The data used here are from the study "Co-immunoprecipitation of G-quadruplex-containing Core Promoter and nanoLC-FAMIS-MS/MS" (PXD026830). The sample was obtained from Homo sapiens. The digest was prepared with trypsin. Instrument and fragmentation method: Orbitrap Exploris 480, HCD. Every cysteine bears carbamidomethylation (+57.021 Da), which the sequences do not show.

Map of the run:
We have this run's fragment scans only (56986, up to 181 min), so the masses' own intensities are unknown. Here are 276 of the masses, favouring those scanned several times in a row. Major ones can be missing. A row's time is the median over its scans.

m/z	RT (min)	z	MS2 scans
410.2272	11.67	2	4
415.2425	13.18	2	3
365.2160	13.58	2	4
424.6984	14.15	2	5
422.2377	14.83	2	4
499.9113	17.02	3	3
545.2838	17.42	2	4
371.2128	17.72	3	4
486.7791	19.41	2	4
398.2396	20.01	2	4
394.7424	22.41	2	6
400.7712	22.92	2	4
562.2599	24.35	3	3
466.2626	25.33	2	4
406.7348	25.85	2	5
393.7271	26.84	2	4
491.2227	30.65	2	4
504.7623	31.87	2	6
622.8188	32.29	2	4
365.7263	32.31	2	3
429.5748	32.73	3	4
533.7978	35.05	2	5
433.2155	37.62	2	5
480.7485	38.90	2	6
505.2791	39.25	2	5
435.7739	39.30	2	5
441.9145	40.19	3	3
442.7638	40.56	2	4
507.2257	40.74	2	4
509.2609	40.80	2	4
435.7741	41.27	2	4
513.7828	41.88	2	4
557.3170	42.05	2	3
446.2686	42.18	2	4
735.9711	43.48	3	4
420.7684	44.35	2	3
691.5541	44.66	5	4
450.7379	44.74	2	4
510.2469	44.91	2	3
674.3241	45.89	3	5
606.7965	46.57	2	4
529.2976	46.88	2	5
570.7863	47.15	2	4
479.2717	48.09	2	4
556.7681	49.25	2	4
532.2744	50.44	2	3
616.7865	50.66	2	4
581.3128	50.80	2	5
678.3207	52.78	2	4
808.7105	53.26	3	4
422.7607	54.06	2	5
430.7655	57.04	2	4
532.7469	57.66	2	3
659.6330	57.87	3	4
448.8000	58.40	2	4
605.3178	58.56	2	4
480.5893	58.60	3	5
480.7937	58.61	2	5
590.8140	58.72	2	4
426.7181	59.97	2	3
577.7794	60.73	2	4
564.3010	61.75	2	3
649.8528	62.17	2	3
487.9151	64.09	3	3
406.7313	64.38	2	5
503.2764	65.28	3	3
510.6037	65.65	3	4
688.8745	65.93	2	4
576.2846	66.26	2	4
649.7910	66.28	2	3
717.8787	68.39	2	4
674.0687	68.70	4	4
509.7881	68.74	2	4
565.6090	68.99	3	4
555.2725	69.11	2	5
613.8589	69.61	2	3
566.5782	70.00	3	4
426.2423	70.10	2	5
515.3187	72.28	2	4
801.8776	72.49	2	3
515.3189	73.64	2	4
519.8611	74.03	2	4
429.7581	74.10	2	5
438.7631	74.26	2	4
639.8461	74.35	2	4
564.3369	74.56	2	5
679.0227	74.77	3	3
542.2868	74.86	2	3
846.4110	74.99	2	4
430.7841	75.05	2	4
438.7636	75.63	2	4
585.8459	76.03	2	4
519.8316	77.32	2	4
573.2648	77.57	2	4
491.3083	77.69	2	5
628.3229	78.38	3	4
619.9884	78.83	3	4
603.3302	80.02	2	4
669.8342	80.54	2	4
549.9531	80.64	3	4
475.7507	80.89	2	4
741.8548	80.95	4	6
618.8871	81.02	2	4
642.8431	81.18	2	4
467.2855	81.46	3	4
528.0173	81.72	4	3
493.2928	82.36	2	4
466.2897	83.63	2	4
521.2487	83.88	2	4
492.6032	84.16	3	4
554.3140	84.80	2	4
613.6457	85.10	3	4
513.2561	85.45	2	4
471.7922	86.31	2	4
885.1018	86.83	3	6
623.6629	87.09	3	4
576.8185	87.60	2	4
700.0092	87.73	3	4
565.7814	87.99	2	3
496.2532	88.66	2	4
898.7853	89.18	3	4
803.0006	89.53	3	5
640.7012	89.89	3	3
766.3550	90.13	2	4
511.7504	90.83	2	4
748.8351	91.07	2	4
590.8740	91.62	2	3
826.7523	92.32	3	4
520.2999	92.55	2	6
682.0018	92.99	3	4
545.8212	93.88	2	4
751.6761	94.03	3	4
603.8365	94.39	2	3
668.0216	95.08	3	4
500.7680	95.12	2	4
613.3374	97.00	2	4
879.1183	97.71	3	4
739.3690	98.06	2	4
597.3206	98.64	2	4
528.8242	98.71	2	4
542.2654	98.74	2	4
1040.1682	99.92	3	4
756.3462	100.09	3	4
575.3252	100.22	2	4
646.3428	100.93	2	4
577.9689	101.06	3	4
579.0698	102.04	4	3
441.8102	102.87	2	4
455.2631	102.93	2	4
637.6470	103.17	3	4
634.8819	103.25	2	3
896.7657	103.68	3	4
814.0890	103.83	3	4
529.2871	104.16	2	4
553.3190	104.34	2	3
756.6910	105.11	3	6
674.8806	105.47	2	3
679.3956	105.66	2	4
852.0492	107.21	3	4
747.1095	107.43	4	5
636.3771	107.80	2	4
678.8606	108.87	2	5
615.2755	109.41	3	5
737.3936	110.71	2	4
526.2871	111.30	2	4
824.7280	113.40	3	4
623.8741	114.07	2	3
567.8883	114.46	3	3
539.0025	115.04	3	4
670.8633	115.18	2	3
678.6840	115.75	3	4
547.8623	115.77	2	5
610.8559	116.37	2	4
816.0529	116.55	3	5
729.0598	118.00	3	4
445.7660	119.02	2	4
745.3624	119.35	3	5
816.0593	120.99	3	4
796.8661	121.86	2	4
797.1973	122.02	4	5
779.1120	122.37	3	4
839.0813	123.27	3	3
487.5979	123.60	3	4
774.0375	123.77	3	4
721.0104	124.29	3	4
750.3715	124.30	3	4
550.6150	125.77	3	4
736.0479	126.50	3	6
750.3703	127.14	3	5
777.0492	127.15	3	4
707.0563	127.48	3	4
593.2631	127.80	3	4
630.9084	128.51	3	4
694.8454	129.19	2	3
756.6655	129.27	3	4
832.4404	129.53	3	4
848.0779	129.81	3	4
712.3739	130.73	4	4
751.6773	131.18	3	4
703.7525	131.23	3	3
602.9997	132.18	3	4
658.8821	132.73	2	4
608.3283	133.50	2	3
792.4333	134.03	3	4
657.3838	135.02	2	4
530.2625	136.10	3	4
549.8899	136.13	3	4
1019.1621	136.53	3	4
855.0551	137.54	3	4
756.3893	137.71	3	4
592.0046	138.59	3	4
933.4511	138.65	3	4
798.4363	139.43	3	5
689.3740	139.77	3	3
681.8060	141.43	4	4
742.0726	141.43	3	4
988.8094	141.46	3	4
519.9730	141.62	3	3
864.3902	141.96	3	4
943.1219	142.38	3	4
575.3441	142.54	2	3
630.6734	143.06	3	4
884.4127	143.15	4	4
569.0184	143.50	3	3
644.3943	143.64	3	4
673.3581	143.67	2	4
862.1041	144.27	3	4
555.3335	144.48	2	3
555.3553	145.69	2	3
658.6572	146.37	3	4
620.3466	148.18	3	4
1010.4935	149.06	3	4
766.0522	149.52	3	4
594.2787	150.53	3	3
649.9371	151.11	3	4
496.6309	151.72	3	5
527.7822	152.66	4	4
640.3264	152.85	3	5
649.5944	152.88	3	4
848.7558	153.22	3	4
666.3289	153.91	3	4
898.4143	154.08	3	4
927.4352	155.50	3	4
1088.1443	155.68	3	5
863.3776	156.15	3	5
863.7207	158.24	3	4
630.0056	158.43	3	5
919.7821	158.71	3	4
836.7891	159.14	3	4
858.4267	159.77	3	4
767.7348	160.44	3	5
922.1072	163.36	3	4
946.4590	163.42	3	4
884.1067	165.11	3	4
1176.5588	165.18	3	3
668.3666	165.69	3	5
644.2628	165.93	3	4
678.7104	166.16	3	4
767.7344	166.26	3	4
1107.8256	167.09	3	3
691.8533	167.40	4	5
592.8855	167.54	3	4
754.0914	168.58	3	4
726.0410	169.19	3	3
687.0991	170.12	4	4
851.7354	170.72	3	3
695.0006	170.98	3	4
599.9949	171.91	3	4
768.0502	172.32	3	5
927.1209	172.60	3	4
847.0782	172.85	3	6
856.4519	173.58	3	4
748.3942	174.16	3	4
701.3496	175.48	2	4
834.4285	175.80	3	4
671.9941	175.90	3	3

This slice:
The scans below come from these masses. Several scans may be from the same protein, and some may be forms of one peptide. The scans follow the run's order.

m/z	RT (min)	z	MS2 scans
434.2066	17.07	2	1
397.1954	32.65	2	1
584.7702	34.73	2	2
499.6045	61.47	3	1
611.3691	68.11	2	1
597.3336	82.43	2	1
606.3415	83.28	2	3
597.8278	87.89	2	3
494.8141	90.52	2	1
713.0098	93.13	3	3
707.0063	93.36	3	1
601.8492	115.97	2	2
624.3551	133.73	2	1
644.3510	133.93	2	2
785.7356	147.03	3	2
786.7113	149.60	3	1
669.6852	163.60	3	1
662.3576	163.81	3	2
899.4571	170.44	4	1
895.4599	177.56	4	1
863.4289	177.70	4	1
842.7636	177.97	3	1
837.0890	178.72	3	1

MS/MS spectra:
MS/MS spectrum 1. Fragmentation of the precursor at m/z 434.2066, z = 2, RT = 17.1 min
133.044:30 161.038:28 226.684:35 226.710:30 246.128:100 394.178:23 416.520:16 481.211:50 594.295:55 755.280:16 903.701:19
ID: CLISCSK
Assignment confidence: 99%
Protein: U3 small nucleolar RNA-associated protein 4 homolog (UTP4, Q969X6)
Peak labels:
133.044	a1+
246.128	a2+
394.178	y3+
481.211	y4+
594.295	y5+

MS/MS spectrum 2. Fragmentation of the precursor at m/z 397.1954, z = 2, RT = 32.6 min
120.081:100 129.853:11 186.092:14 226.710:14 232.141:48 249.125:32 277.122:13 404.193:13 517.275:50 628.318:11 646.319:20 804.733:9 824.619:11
ID: FELGDGR
Assignment confidence: 99%
Protein: Cyclin-dependent kinase 11A (CDK11A, Q9UQ88) (or a close relative)
Peak labels:
120.081	F immonium
232.141	y2+
249.125	a2+
277.122	b2+
404.193	y4+
517.275	y5+
628.318	y6-H2O+
646.319	y6+

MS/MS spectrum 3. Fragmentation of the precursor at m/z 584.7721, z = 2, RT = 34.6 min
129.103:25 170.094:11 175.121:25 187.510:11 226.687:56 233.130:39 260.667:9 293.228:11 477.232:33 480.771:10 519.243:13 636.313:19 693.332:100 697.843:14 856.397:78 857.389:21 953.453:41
ID: GGTPYGGQFER
Assignment confidence: 99%
Protein: Nucleolar RNA helicase 2 (DDX21, Q9NR30)
Peak labels:
175.121	y1+
477.232	y8++
519.243	y9-NH3++
636.313	y5+
693.332	y6+
856.397	y7+
953.453	y8+

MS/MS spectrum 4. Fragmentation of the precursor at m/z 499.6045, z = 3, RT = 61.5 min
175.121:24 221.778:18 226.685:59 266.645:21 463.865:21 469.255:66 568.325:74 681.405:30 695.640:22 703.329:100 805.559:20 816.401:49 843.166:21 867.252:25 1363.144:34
ID: M(ox)RNGIDILVGT(-h2o)PGR
Assignment confidence: 35%
Protein: Nucleolar RNA helicase 2 (DDX21, Q9NR30), if the peptide is right
Peak labels:
175.121	y1+
469.255	y5+
568.325	y6+
681.405	y7+
703.329	b6+
816.401	b7+

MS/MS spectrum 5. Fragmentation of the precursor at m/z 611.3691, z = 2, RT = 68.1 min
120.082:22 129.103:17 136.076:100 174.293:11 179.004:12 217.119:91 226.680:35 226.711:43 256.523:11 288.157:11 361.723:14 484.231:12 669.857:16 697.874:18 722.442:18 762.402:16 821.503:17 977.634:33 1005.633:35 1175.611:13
ID: GRAPQVLVLAPT
Assignment confidence: 90%
Protein: Nucleolar RNA helicase 2 (DDX21, Q9NR30)
Peak labels:
217.119	y2+
288.157	y3+
361.723	b7++
722.442	b7+
821.503	b8+
977.634	a10+
1005.633	b10+

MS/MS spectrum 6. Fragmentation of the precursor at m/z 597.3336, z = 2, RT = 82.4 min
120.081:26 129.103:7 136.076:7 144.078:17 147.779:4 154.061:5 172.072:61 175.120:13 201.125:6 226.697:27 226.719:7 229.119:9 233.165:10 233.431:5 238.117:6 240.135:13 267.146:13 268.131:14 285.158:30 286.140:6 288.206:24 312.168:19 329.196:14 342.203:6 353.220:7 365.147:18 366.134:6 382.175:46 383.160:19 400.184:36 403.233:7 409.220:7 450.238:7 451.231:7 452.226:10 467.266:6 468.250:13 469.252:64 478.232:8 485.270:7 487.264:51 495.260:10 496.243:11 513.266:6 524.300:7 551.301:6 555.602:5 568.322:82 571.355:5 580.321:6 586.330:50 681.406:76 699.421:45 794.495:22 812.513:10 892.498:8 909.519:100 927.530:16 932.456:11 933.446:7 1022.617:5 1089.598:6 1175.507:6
ID: unknown

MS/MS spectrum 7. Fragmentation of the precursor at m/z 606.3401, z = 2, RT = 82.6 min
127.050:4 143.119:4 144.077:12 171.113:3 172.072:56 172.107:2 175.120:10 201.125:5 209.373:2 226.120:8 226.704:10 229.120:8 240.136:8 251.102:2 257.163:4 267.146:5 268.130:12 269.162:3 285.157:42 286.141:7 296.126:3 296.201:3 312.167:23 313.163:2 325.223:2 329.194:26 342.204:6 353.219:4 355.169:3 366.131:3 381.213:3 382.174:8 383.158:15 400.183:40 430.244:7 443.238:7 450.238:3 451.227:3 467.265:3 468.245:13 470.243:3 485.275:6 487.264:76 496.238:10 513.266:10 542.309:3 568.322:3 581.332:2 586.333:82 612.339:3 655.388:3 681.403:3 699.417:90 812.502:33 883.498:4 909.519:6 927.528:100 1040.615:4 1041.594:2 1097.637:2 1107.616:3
ID: NGIDILVGTPGR
Assignment confidence: 99%
Protein: Nucleolar RNA helicase 2 (DDX21, Q9NR30) (or a close relative)
Peak labels:
143.119	int. GI-CO
144.077	a2+
171.113	int. GI
172.072	b2+
175.120	y1+
201.125	int. ID-CO
229.120	int. ID
257.163	a3+
267.146	b3-H2O+
268.130	b3-NH3+
285.157	b3+
286.141	int. GID
312.167	y3-NH3+
329.194	y3+
342.204	int. IDI
382.174	b4-H2O+
383.158	b4-NH3+
400.183	b4+
430.244	y4+
485.275	a5+
487.264	y5+
496.238	b5-NH3+
513.266	b5+
568.322	y6-H2O+
586.333	y6+
681.403	y7-H2O+
699.417	y7+
812.502	y8+
883.498	b9+
909.519	y9-H2O+
927.528	y9+
1040.615	y10+
1097.637	y11+

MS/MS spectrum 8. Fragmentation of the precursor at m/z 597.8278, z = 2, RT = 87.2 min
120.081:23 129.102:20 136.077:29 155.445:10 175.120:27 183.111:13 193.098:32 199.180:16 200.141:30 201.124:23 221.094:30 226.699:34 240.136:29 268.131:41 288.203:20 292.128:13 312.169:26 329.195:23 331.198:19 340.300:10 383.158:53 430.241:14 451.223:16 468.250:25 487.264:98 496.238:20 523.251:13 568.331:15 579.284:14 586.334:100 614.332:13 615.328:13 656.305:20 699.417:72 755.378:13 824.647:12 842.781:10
Relative to scan 7, this peptide measures about 17.02 Da lighter. Shared peaks include scan 7's y1+, y3+, y4+, y5+, y6+ and y7+. Moved by the same mass: that scan's b3+ to 268.131, b4+ to 383.158, b5+ to 496.238.
ID: N(-nh3)GIDILVGTPGR
Assignment confidence: 70%
Protein: Nucleolar RNA helicase 2 (DDX21, Q9NR30) (or a close relative), if the peptide is right
Peak labels:
175.120	y1+
240.136	a3+
268.131	b3+
312.169	y3-NH3+
329.195	y3+
383.158	b4+
430.241	y4+
468.250	a5+
487.264	y5+
496.238	b5+
586.334	y6+
699.417	y7+

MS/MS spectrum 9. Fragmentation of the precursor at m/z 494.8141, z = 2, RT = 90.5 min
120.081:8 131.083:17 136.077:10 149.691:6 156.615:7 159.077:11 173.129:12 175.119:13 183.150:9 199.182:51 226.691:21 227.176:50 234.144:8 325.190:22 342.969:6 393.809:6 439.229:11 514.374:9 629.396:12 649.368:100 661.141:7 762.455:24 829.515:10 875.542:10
ID: LLLPITYR
Assignment confidence: 99%
Protein: Coiled-coil domain-containing protein 106 (CCDC106, Q9BWC9)
Peak labels:
136.077	Y immonium
175.119	y1+
199.182	a2+
227.176	b2+
325.190	y5++
439.229	y3+
649.368	y5+
762.455	y6+
875.542	y7+

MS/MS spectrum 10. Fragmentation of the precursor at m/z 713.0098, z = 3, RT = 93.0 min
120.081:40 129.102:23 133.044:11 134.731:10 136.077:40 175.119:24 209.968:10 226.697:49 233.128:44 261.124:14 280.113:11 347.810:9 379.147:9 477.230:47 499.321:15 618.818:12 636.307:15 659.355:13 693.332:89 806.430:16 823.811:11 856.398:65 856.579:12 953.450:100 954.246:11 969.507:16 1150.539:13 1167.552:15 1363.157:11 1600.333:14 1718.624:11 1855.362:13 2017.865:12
Compared with scan 3, the neutral mass is about 968.48 Da heavier. Recurring here: scan 3's y1+, y5+, y6+, y7+, y8+ and y8++.
ID: KLSVACFYGGTPYGGQFER
Assignment confidence: 90%
Protein: Nucleolar RNA helicase 2 (DDX21, Q9NR30)
Peak labels:
120.081	F immonium
133.044	C(cam) immonium
136.077	Y immonium
175.119	y1+
233.128	int. PY-CO
261.124	int. PY
379.147	int. ACF
477.230	y8++
499.321	b5+
636.307	y5+
659.355	b6+
693.332	y6+
806.430	b7+
856.398	y7+
953.450	y8+
1150.539	y11-H2O+
1167.552	b11-NH3+

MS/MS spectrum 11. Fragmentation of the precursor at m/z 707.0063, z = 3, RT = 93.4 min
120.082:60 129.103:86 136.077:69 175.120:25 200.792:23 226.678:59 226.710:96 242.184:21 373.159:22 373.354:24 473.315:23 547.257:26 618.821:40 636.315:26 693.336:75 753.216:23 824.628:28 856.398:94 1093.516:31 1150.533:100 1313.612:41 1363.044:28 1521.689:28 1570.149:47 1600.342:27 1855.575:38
ID: KLSVACFYGGT(-h2o)PYGGQFER
Assignment confidence: 40%
Protein: Nucleolar RNA helicase 2 (DDX21, Q9NR30), if the peptide is right
Peak labels:
120.082	F immonium
136.077	Y immonium
175.120	y1+
242.184	b2+
547.257	y10++
636.315	y5+
693.336	y6+
856.398	y7+
1093.516	y10+
1150.533	y11+
1313.612	y12+

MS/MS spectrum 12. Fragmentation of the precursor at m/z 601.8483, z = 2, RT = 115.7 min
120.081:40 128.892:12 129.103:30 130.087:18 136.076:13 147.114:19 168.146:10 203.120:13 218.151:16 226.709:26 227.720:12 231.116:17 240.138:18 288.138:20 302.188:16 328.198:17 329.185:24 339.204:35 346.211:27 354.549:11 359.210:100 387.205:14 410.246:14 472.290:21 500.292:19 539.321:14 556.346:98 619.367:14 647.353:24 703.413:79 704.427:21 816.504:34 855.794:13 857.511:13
ID: GVT(-h2o)FLFPIQAK
Assignment confidence: 80%
Protein: Nucleolar RNA helicase 2 (DDX21, Q9NR30), if the peptide is right
Peak labels:
120.081	F immonium
129.103	a2+
130.087	y1-NH3+
147.114	y1+
203.120	int. T(-h2o)F-CO
218.151	y2+
231.116	int. T(-h2o)F
240.138	b3+
328.198	y3-H2O+
329.185	y3-NH3+
339.204	int. PIQ
346.211	y3+
359.210	a4+
387.205	b4+
410.246	int. PIQA
500.292	b5+
539.321	y5-NH3+
556.346	y5+
619.367	a6+
647.353	b6+
703.413	y6+
816.504	y7+
857.511	b8+

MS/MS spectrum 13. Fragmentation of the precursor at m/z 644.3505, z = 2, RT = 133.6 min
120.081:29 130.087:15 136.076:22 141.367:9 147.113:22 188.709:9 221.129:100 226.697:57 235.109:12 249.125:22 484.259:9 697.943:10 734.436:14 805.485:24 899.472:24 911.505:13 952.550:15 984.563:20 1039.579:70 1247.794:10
ID: TFSFAIPLIEK plus a sodium ion in place of a proton (+21.982 Da), site not determined
Assignment confidence: 90%
Protein: Nucleolar RNA helicase 2 (DDX21, Q9NR30)
Peak labels:
120.081	F immonium
130.087	y1-NH3+
147.113	y1+
221.129	a2+
235.109	int. FS
249.125	b2+
734.436	y6+
805.485	y7+
952.550	y8+
1039.579	y9+

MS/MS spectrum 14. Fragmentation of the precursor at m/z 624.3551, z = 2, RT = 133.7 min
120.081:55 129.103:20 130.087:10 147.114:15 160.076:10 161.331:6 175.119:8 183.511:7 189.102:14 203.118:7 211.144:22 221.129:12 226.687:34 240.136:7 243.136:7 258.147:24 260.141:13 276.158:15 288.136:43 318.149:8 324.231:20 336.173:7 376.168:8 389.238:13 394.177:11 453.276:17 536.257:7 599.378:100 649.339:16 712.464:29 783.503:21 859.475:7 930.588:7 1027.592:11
ID: T(-h2o)FSFAIPLIEK
Assignment confidence: 50%
Not ruled out: TFS(-h2o)FAIPLIEK (40%)
Protein: Nucleolar RNA helicase 2 (DDX21, Q9NR30)
Peak labels (top candidate):
120.081	F immonium
129.103	y1-H2O+
130.087	y1-NH3+
147.114	y1+
203.118	a2+
211.144	int. IP
243.136	int. IE
258.147	y2-H2O+
276.158	y2+
318.149	b3+
324.231	int. IPL
389.238	y3+
453.276	int. PLIE
536.257	b5+
599.378	y5+
649.339	b6+
712.464	y6+
783.503	y7+
859.475	b8+

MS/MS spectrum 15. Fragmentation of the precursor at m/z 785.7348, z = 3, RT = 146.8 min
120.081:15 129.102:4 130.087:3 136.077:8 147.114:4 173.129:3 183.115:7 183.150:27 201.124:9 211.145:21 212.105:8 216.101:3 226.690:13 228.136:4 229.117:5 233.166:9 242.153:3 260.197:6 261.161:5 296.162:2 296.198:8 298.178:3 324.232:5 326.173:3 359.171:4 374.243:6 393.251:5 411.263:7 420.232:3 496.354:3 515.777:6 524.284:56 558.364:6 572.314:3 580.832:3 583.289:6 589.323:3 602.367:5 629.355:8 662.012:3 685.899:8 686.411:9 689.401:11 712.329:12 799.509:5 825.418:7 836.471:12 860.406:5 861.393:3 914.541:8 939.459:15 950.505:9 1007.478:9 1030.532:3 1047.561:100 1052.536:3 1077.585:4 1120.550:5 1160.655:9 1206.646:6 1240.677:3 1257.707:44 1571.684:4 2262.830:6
ID: LFSAGLNGEIM(ox)EYDLQALNIK
Assignment confidence: 99%
Protein: U3 small nucleolar RNA-associated protein 4 homolog (UTP4, Q969X6)
Peak labels:
120.081	F immonium
129.102	y1-H2O+
130.087	y1-NH3+
136.077	Y immonium
147.114	y1+
233.166	a2+
260.197	y2+
261.161	b2+
374.243	y3+
558.364	y5+
686.411	y6+
799.509	y7+
914.541	y8+
1077.585	y9+
1206.646	y10+
Further peaks fit a co-eluting peptide: ISLPLPNFSSLNLR/2 at m/z 785.95, with b2+ 201.124, b4+ 411.263, y5+ 602.367, y6+ 689.401, y7+ 836.471, y8+ 950.505, y9+ 1047.561, y10+ 1160.655, y11+ 1257.707

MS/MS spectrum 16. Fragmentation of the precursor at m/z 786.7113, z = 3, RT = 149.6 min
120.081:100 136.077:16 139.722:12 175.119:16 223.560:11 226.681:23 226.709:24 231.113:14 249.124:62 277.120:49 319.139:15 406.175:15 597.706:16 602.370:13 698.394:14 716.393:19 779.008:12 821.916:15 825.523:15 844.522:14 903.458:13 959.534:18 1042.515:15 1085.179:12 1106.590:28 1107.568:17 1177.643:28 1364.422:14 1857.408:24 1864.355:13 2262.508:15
ID: EFFEYFGNFAFDKNSINIR
Assignment confidence: 99%
Protein: Poly(A) RNA polymerase, mitochondrial (MTPAP, Q9NVV4)
Peak labels:
120.081	F immonium
136.077	Y immonium
175.119	y1+
249.124	a2+
277.120	b2+
319.139	int. FGN
406.175	b3-H2O+
602.370	y5+
698.394	y6-H2O+
716.393	y6+
821.916	y14++
903.458	y15++
959.534	y8+
1106.590	y9+
1177.643	y10+

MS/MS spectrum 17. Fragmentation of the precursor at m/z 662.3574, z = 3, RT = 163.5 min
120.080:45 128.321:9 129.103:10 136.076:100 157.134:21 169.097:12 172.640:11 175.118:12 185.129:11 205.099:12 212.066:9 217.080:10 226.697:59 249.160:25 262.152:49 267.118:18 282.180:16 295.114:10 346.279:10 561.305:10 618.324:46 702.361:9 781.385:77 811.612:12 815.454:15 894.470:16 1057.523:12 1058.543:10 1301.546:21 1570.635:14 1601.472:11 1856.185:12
ID: IALTSSELLYIYGALDSR
Assignment confidence: 99%
Protein: Poly(A) RNA polymerase, mitochondrial (MTPAP, Q9NVV4)
Peak labels:
136.076	Y immonium
157.134	a2+
175.118	y1+
185.129	b2+
262.152	y2+
561.305	y5+
618.324	y6+
702.361	b7+
781.385	y7+
815.454	b8+
894.470	y8+
1057.523	y9+

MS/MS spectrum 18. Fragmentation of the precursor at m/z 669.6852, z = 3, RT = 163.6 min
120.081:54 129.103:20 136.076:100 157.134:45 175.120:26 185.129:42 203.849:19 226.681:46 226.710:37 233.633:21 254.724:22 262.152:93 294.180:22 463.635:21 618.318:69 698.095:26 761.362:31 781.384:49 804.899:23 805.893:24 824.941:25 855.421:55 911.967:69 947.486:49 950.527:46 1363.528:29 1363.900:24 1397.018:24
Relative to scan 17, the neutral mass is about 21.98 Da heavier. Recurring here: that scan's b2+, y1+, y2+, y6+ and y7+.
ID: IALTSSELLYIYGALDSR with a sodium ion in place of a proton (+21.982 Da); the site is not settled
Assignment confidence: 90%
Protein: Poly(A) RNA polymerase, mitochondrial (MTPAP, Q9NVV4)
Peak labels:
136.076	Y immonium
157.134	a2+
175.120	y1+
185.129	b2+
262.152	y2+
618.318	y6+
781.384	y7+
804.899	y14++
855.421	y15++
911.967	y16++
947.486	y17++
950.527	b9+

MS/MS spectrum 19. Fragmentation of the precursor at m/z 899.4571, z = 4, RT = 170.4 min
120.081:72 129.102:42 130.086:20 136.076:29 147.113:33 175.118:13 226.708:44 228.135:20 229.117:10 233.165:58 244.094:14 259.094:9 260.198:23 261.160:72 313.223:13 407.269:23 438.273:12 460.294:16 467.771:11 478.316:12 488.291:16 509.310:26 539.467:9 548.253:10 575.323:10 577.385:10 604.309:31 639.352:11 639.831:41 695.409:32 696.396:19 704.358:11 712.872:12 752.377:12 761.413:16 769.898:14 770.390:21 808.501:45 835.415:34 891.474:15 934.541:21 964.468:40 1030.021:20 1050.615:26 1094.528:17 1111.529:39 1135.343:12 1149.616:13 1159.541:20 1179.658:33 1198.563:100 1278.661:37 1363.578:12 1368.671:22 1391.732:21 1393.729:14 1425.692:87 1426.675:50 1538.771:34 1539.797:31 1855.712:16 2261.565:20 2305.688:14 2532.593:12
ID: LKHVVLDEVDQM(ox)LDM(ox)GFADQVEEILSVAYKK
Assignment confidence: 90%
Protein: Nucleolar RNA helicase 2 (DDX21, Q9NR30)
Peak labels:
120.081	F immonium
129.102	y1-H2O+
130.086	y1-NH3+
136.076	Y immonium
147.113	y1+
438.273	y3+
467.771	b8++
478.316	b4+
509.310	y4+
577.385	b5+
695.409	y6+
761.413	y13++
808.501	y7+
934.541	b8+
1030.021	y18++
1050.615	y9+
1179.658	y10+

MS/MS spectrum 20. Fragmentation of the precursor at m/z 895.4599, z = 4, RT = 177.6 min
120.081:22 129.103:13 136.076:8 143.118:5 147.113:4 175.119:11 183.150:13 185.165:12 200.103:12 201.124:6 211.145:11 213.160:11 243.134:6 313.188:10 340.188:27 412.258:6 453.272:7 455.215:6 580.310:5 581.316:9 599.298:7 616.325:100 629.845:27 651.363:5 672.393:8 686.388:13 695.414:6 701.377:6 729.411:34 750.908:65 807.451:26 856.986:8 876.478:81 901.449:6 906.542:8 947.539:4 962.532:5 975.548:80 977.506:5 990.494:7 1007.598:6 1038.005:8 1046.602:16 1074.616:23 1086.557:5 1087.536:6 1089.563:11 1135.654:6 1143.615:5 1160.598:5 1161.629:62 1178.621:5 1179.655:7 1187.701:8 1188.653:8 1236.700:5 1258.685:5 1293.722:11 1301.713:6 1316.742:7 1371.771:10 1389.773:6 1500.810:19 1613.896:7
ID: LKHVVLDEVDQMLDM(ox)GFADQVEEILSVAYKK
Assignment confidence: 40%
Not ruled out: LKHVVLDEVDQM(ox)LDMGFADQVEEILSVAYKK (15%)
Protein: Nucleolar RNA helicase 2 (DDX21, Q9NR30), if the peptide is right
Peak labels (top candidate):
120.081	F immonium
129.103	y1-H2O+
136.076	Y immonium
147.113	y1+
629.845	b11-H2O++
695.414	y6+
1086.557	y19++
1161.629	y10-H2O+
1179.655	y10+
1258.685	b11-H2O+
1389.773	y12-NH3+

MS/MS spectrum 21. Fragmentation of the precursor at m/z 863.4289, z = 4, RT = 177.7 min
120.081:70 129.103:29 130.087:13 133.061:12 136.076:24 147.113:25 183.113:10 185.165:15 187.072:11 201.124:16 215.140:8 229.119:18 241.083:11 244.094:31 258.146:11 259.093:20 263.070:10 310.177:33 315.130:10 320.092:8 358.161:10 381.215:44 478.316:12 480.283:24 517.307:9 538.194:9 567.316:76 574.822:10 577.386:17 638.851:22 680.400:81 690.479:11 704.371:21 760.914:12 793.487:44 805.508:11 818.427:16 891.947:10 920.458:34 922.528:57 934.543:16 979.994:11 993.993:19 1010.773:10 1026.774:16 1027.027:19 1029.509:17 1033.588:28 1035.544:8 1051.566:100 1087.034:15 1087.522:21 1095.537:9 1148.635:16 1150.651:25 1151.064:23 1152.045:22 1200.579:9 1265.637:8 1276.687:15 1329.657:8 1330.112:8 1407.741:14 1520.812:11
Compared with scan 19, this peptide measures about 144.11 Da lighter. The peaks in common include that scan's b4+, b5+, b8+ and y1+.
ID: LKHVVLDEVDQMLDM(ox)GFADQVEEILSVAYK
Assignment confidence: 90%
Protein: Nucleolar RNA helicase 2 (DDX21, Q9NR30)
Peak labels:
120.081	F immonium
129.103	y1-H2O+
130.087	y1-NH3+
136.076	Y immonium
147.113	y1+
183.113	int. LS-H2O
187.072	int. AD
201.124	int. LS
229.119	int. LD
241.083	int. EE-H2O
244.094	int. DQ
258.146	int. SVA
259.093	int. EE
263.070	int. DM(ox)
310.177	y2+
315.130	int. ADQ
320.092	int. DM(ox)G
358.161	int. LDE
381.215	y3+
478.316	b4+
480.283	y4+
517.307	b9++
567.316	y5+
574.822	b10++
577.386	b5+
638.851	b11++
680.400	y6+
704.371	b12++
760.914	b13++
793.487	y7+
818.427	b14++
891.947	b15++
920.458	b16++
922.528	y8+
934.543	b8+
993.993	b17++
1029.509	b18++
1051.566	y9+
1087.034	b19++
1148.635	b10+
1150.651	y10+
1151.064	b20++
1152.045	y20++
1200.579	b21++
1276.687	b11+
1407.741	b12+
1520.812	b13+

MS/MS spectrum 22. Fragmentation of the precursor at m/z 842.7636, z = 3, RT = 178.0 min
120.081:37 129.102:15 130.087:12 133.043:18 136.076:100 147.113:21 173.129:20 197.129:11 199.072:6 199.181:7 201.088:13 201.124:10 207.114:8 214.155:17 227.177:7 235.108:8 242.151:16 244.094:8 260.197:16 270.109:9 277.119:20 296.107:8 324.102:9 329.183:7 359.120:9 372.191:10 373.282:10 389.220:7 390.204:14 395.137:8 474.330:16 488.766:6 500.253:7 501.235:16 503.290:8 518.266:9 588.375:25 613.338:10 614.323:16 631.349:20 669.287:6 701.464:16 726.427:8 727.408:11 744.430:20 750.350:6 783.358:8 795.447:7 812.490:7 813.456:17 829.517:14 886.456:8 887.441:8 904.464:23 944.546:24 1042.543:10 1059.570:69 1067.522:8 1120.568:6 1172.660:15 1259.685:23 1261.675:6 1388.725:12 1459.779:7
ID: QLFELLCYAESIDDQLNTLLK
Assignment confidence: 99%
Protein: Poly(A) RNA polymerase, mitochondrial (MTPAP, Q9NVV4)
Peak labels:
120.081	F immonium
129.102	y1-H2O+
130.087	y1-NH3+
133.043	C(cam) immonium
136.076	Y immonium
147.113	y1+
173.129	int. SI-CO
199.181	int. LL-CO
201.088	int. AE
201.124	int. SI
207.114	int. YA-CO
214.155	a2+
227.177	int. LL
235.108	int. YA
242.151	b2+
244.094	int. DQ
260.197	y2+
277.119	int. FE
296.107	int. CY-CO
324.102	int. CY
329.183	int. LNT
359.120	int. DDQ
372.191	b3-NH3+
373.282	y3+
389.220	b3+
390.204	int. LFE
395.137	int. CYA
474.330	y4+
500.253	b4-H2O+
501.235	b4-NH3+
503.290	int. LFEL
518.266	b4+
588.375	y5+
613.338	b5-H2O+
614.323	b5-NH3+
631.349	b5+
701.464	y6+
726.427	b6-H2O+
727.408	b6-NH3+
744.430	b6+
812.490	y7-NH3+
829.517	y7+
886.456	b7-H2O+
887.441	b7-NH3+
904.464	b7+
944.546	y8+
1042.543	y9-NH3+
1059.570	y9+
1067.522	b8+
1120.568	b9-H2O+
1172.660	y10+
1259.685	y11+
1388.725	y12+
1459.779	y13+

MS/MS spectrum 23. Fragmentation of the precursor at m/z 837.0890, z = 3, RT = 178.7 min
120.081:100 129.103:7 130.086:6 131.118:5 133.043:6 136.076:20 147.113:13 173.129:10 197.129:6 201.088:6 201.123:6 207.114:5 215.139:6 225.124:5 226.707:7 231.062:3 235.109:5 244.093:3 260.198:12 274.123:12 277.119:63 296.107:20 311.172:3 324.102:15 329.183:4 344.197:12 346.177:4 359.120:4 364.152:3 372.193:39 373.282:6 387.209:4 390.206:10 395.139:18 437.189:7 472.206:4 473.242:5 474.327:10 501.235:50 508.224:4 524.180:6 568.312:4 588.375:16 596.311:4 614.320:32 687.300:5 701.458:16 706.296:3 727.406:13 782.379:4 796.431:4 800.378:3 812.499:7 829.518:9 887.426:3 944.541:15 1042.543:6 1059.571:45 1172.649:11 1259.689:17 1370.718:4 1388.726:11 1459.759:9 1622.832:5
Compared with scan 22, the neutral mass is about 17.02 Da lighter. Shared peaks include that scan's y6+, y7+, y8+, y9+, y10+, y11+, y12+ and y13+. Moved by the same mass: scan 22's b2+ to 225.124, b3+ to 372.193, b4+ to 501.235, b5+ to 614.320, b6+ to 727.406.
ID: (pyro)-QLFELLCYAESIDDQLNTLLK
Assignment confidence: 99%
Protein: Poly(A) RNA polymerase, mitochondrial (MTPAP, Q9NVV4)
Peak labels:
120.081	F immonium
129.103	y1-H2O+
130.086	y1-NH3+
133.043	C(cam) immonium
136.076	Y immonium
147.113	y1+
173.129	int. SI-CO
197.129	a2+
201.088	int. AE
201.123	int. SI
207.114	b2-H2O+
215.139	int. TL
225.124	b2+
231.062	int. DD
235.109	int. YA
244.093	int. DQ
260.198	y2+
274.123	int. LC
277.119	int. FE
296.107	int. CY-CO
311.172	int. LNT-H2O
324.102	int. CY
329.183	int. LNT
344.197	a3+
359.120	int. DDQ
364.152	int. YAE
372.193	b3+
373.282	y3+
387.209	int. LLC
390.206	int. LFE
395.139	int. CYA
437.189	int. LCY
472.206	int. IDDQ
473.242	a4+
474.327	y4+
501.235	b4+
508.224	int. LCYA
524.180	int. CYAE
588.375	y5+
596.311	b5-H2O+
614.320	b5+
701.458	y6+
727.406	b6+
829.518	y7+
887.426	b7+
944.541	y8+
1042.543	y9-NH3+
1059.571	y9+
1172.649	y10+
1259.689	y11+
1370.718	y12-H2O+
1388.726	y12+
1459.759	y13+
1622.832	y14+

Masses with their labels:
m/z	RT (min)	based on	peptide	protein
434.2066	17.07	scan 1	CLISCSK	UTP4
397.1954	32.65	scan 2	FELGDGR	CDK11A (or a close relative)
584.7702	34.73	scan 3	GGTPYGGQFER	DDX21
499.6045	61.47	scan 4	M(ox)RNGIDILVGT(-h2o)PGR (only a guess)	DDX21, if the peptide is right
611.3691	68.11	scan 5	GRAPQVLVLAPT	DDX21
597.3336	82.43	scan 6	unassigned	-
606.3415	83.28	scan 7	NGIDILVGTPGR	DDX21 (or a close relative)
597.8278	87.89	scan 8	N(-nh3)GIDILVGTPGR (uncertain)	DDX21 (or a close relative), if the peptide is right
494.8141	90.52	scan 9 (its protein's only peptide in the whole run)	LLLPITYR	CCDC106 (rests on one peptide)
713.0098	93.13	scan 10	KLSVACFYGGTPYGGQFER	DDX21
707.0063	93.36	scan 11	KLSVACFYGGT(-h2o)PYGGQFER (only a guess)	DDX21, if the peptide is right
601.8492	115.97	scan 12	GVT(-h2o)FLFPIQAK (uncertain)	DDX21, if the peptide is right
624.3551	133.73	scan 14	T(-h2o)FSFAIPLIEK (site uncertain)	DDX21
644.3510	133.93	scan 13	TFSFAIPLIEK with a sodium ion in place of a proton (+21.982 Da) (unlocalised)	DDX21
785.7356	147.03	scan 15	LFSAGLNGEIM(ox)EYDLQALNIK	UTP4
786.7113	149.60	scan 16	EFFEYFGNFAFDKNSINIR	MTPAP
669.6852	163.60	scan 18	IALTSSELLYIYGALDSR, carrying a sodium ion in place of a proton (+21.982 Da) at an undetermined site	MTPAP
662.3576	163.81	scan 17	IALTSSELLYIYGALDSR	MTPAP
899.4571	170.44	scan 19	LKHVVLDEVDQM(ox)LDM(ox)GFADQVEEILSVAYKK	DDX21
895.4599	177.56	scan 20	LKHVVLDEVDQMLDM(ox)GFADQVEEILSVAYKK (only a guess)	DDX21, if the peptide is right
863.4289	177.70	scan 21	LKHVVLDEVDQMLDM(ox)GFADQVEEILSVAYK	DDX21
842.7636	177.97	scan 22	QLFELLCYAESIDDQLNTLLK	MTPAP
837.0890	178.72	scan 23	(pyro)-QLFELLCYAESIDDQLNTLLK	MTPAP

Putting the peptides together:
- Scans 1 and 15: 2 peptides of U3 small nucleolar RNA-associated protein 4 homolog (UTP4, Q969X6). These scans cover residues 74-94 and 336-342 of its 686 residues.
- Scans 3, 5, 7, 10, 13, 14, 19 and 21: 7 peptides of Nucleolar RNA helicase 2 (DDX21, Q9NR30). These scans cover residues 237-247, 258-269, 286-304, 307-318 and 333-363 of its 783 residues. 1 of the peptides could also come from a close relative. Scans 4, 8, 11, 12 and 20 may belong here too.
- Scans 16, 17, 18, 22 and 23: 3 peptides of Poly(A) RNA polymerase, mitochondrial (MTPAP, Q9NVV4). These scans cover residues 175-195, 332-349 and 443-461 of its 582 residues.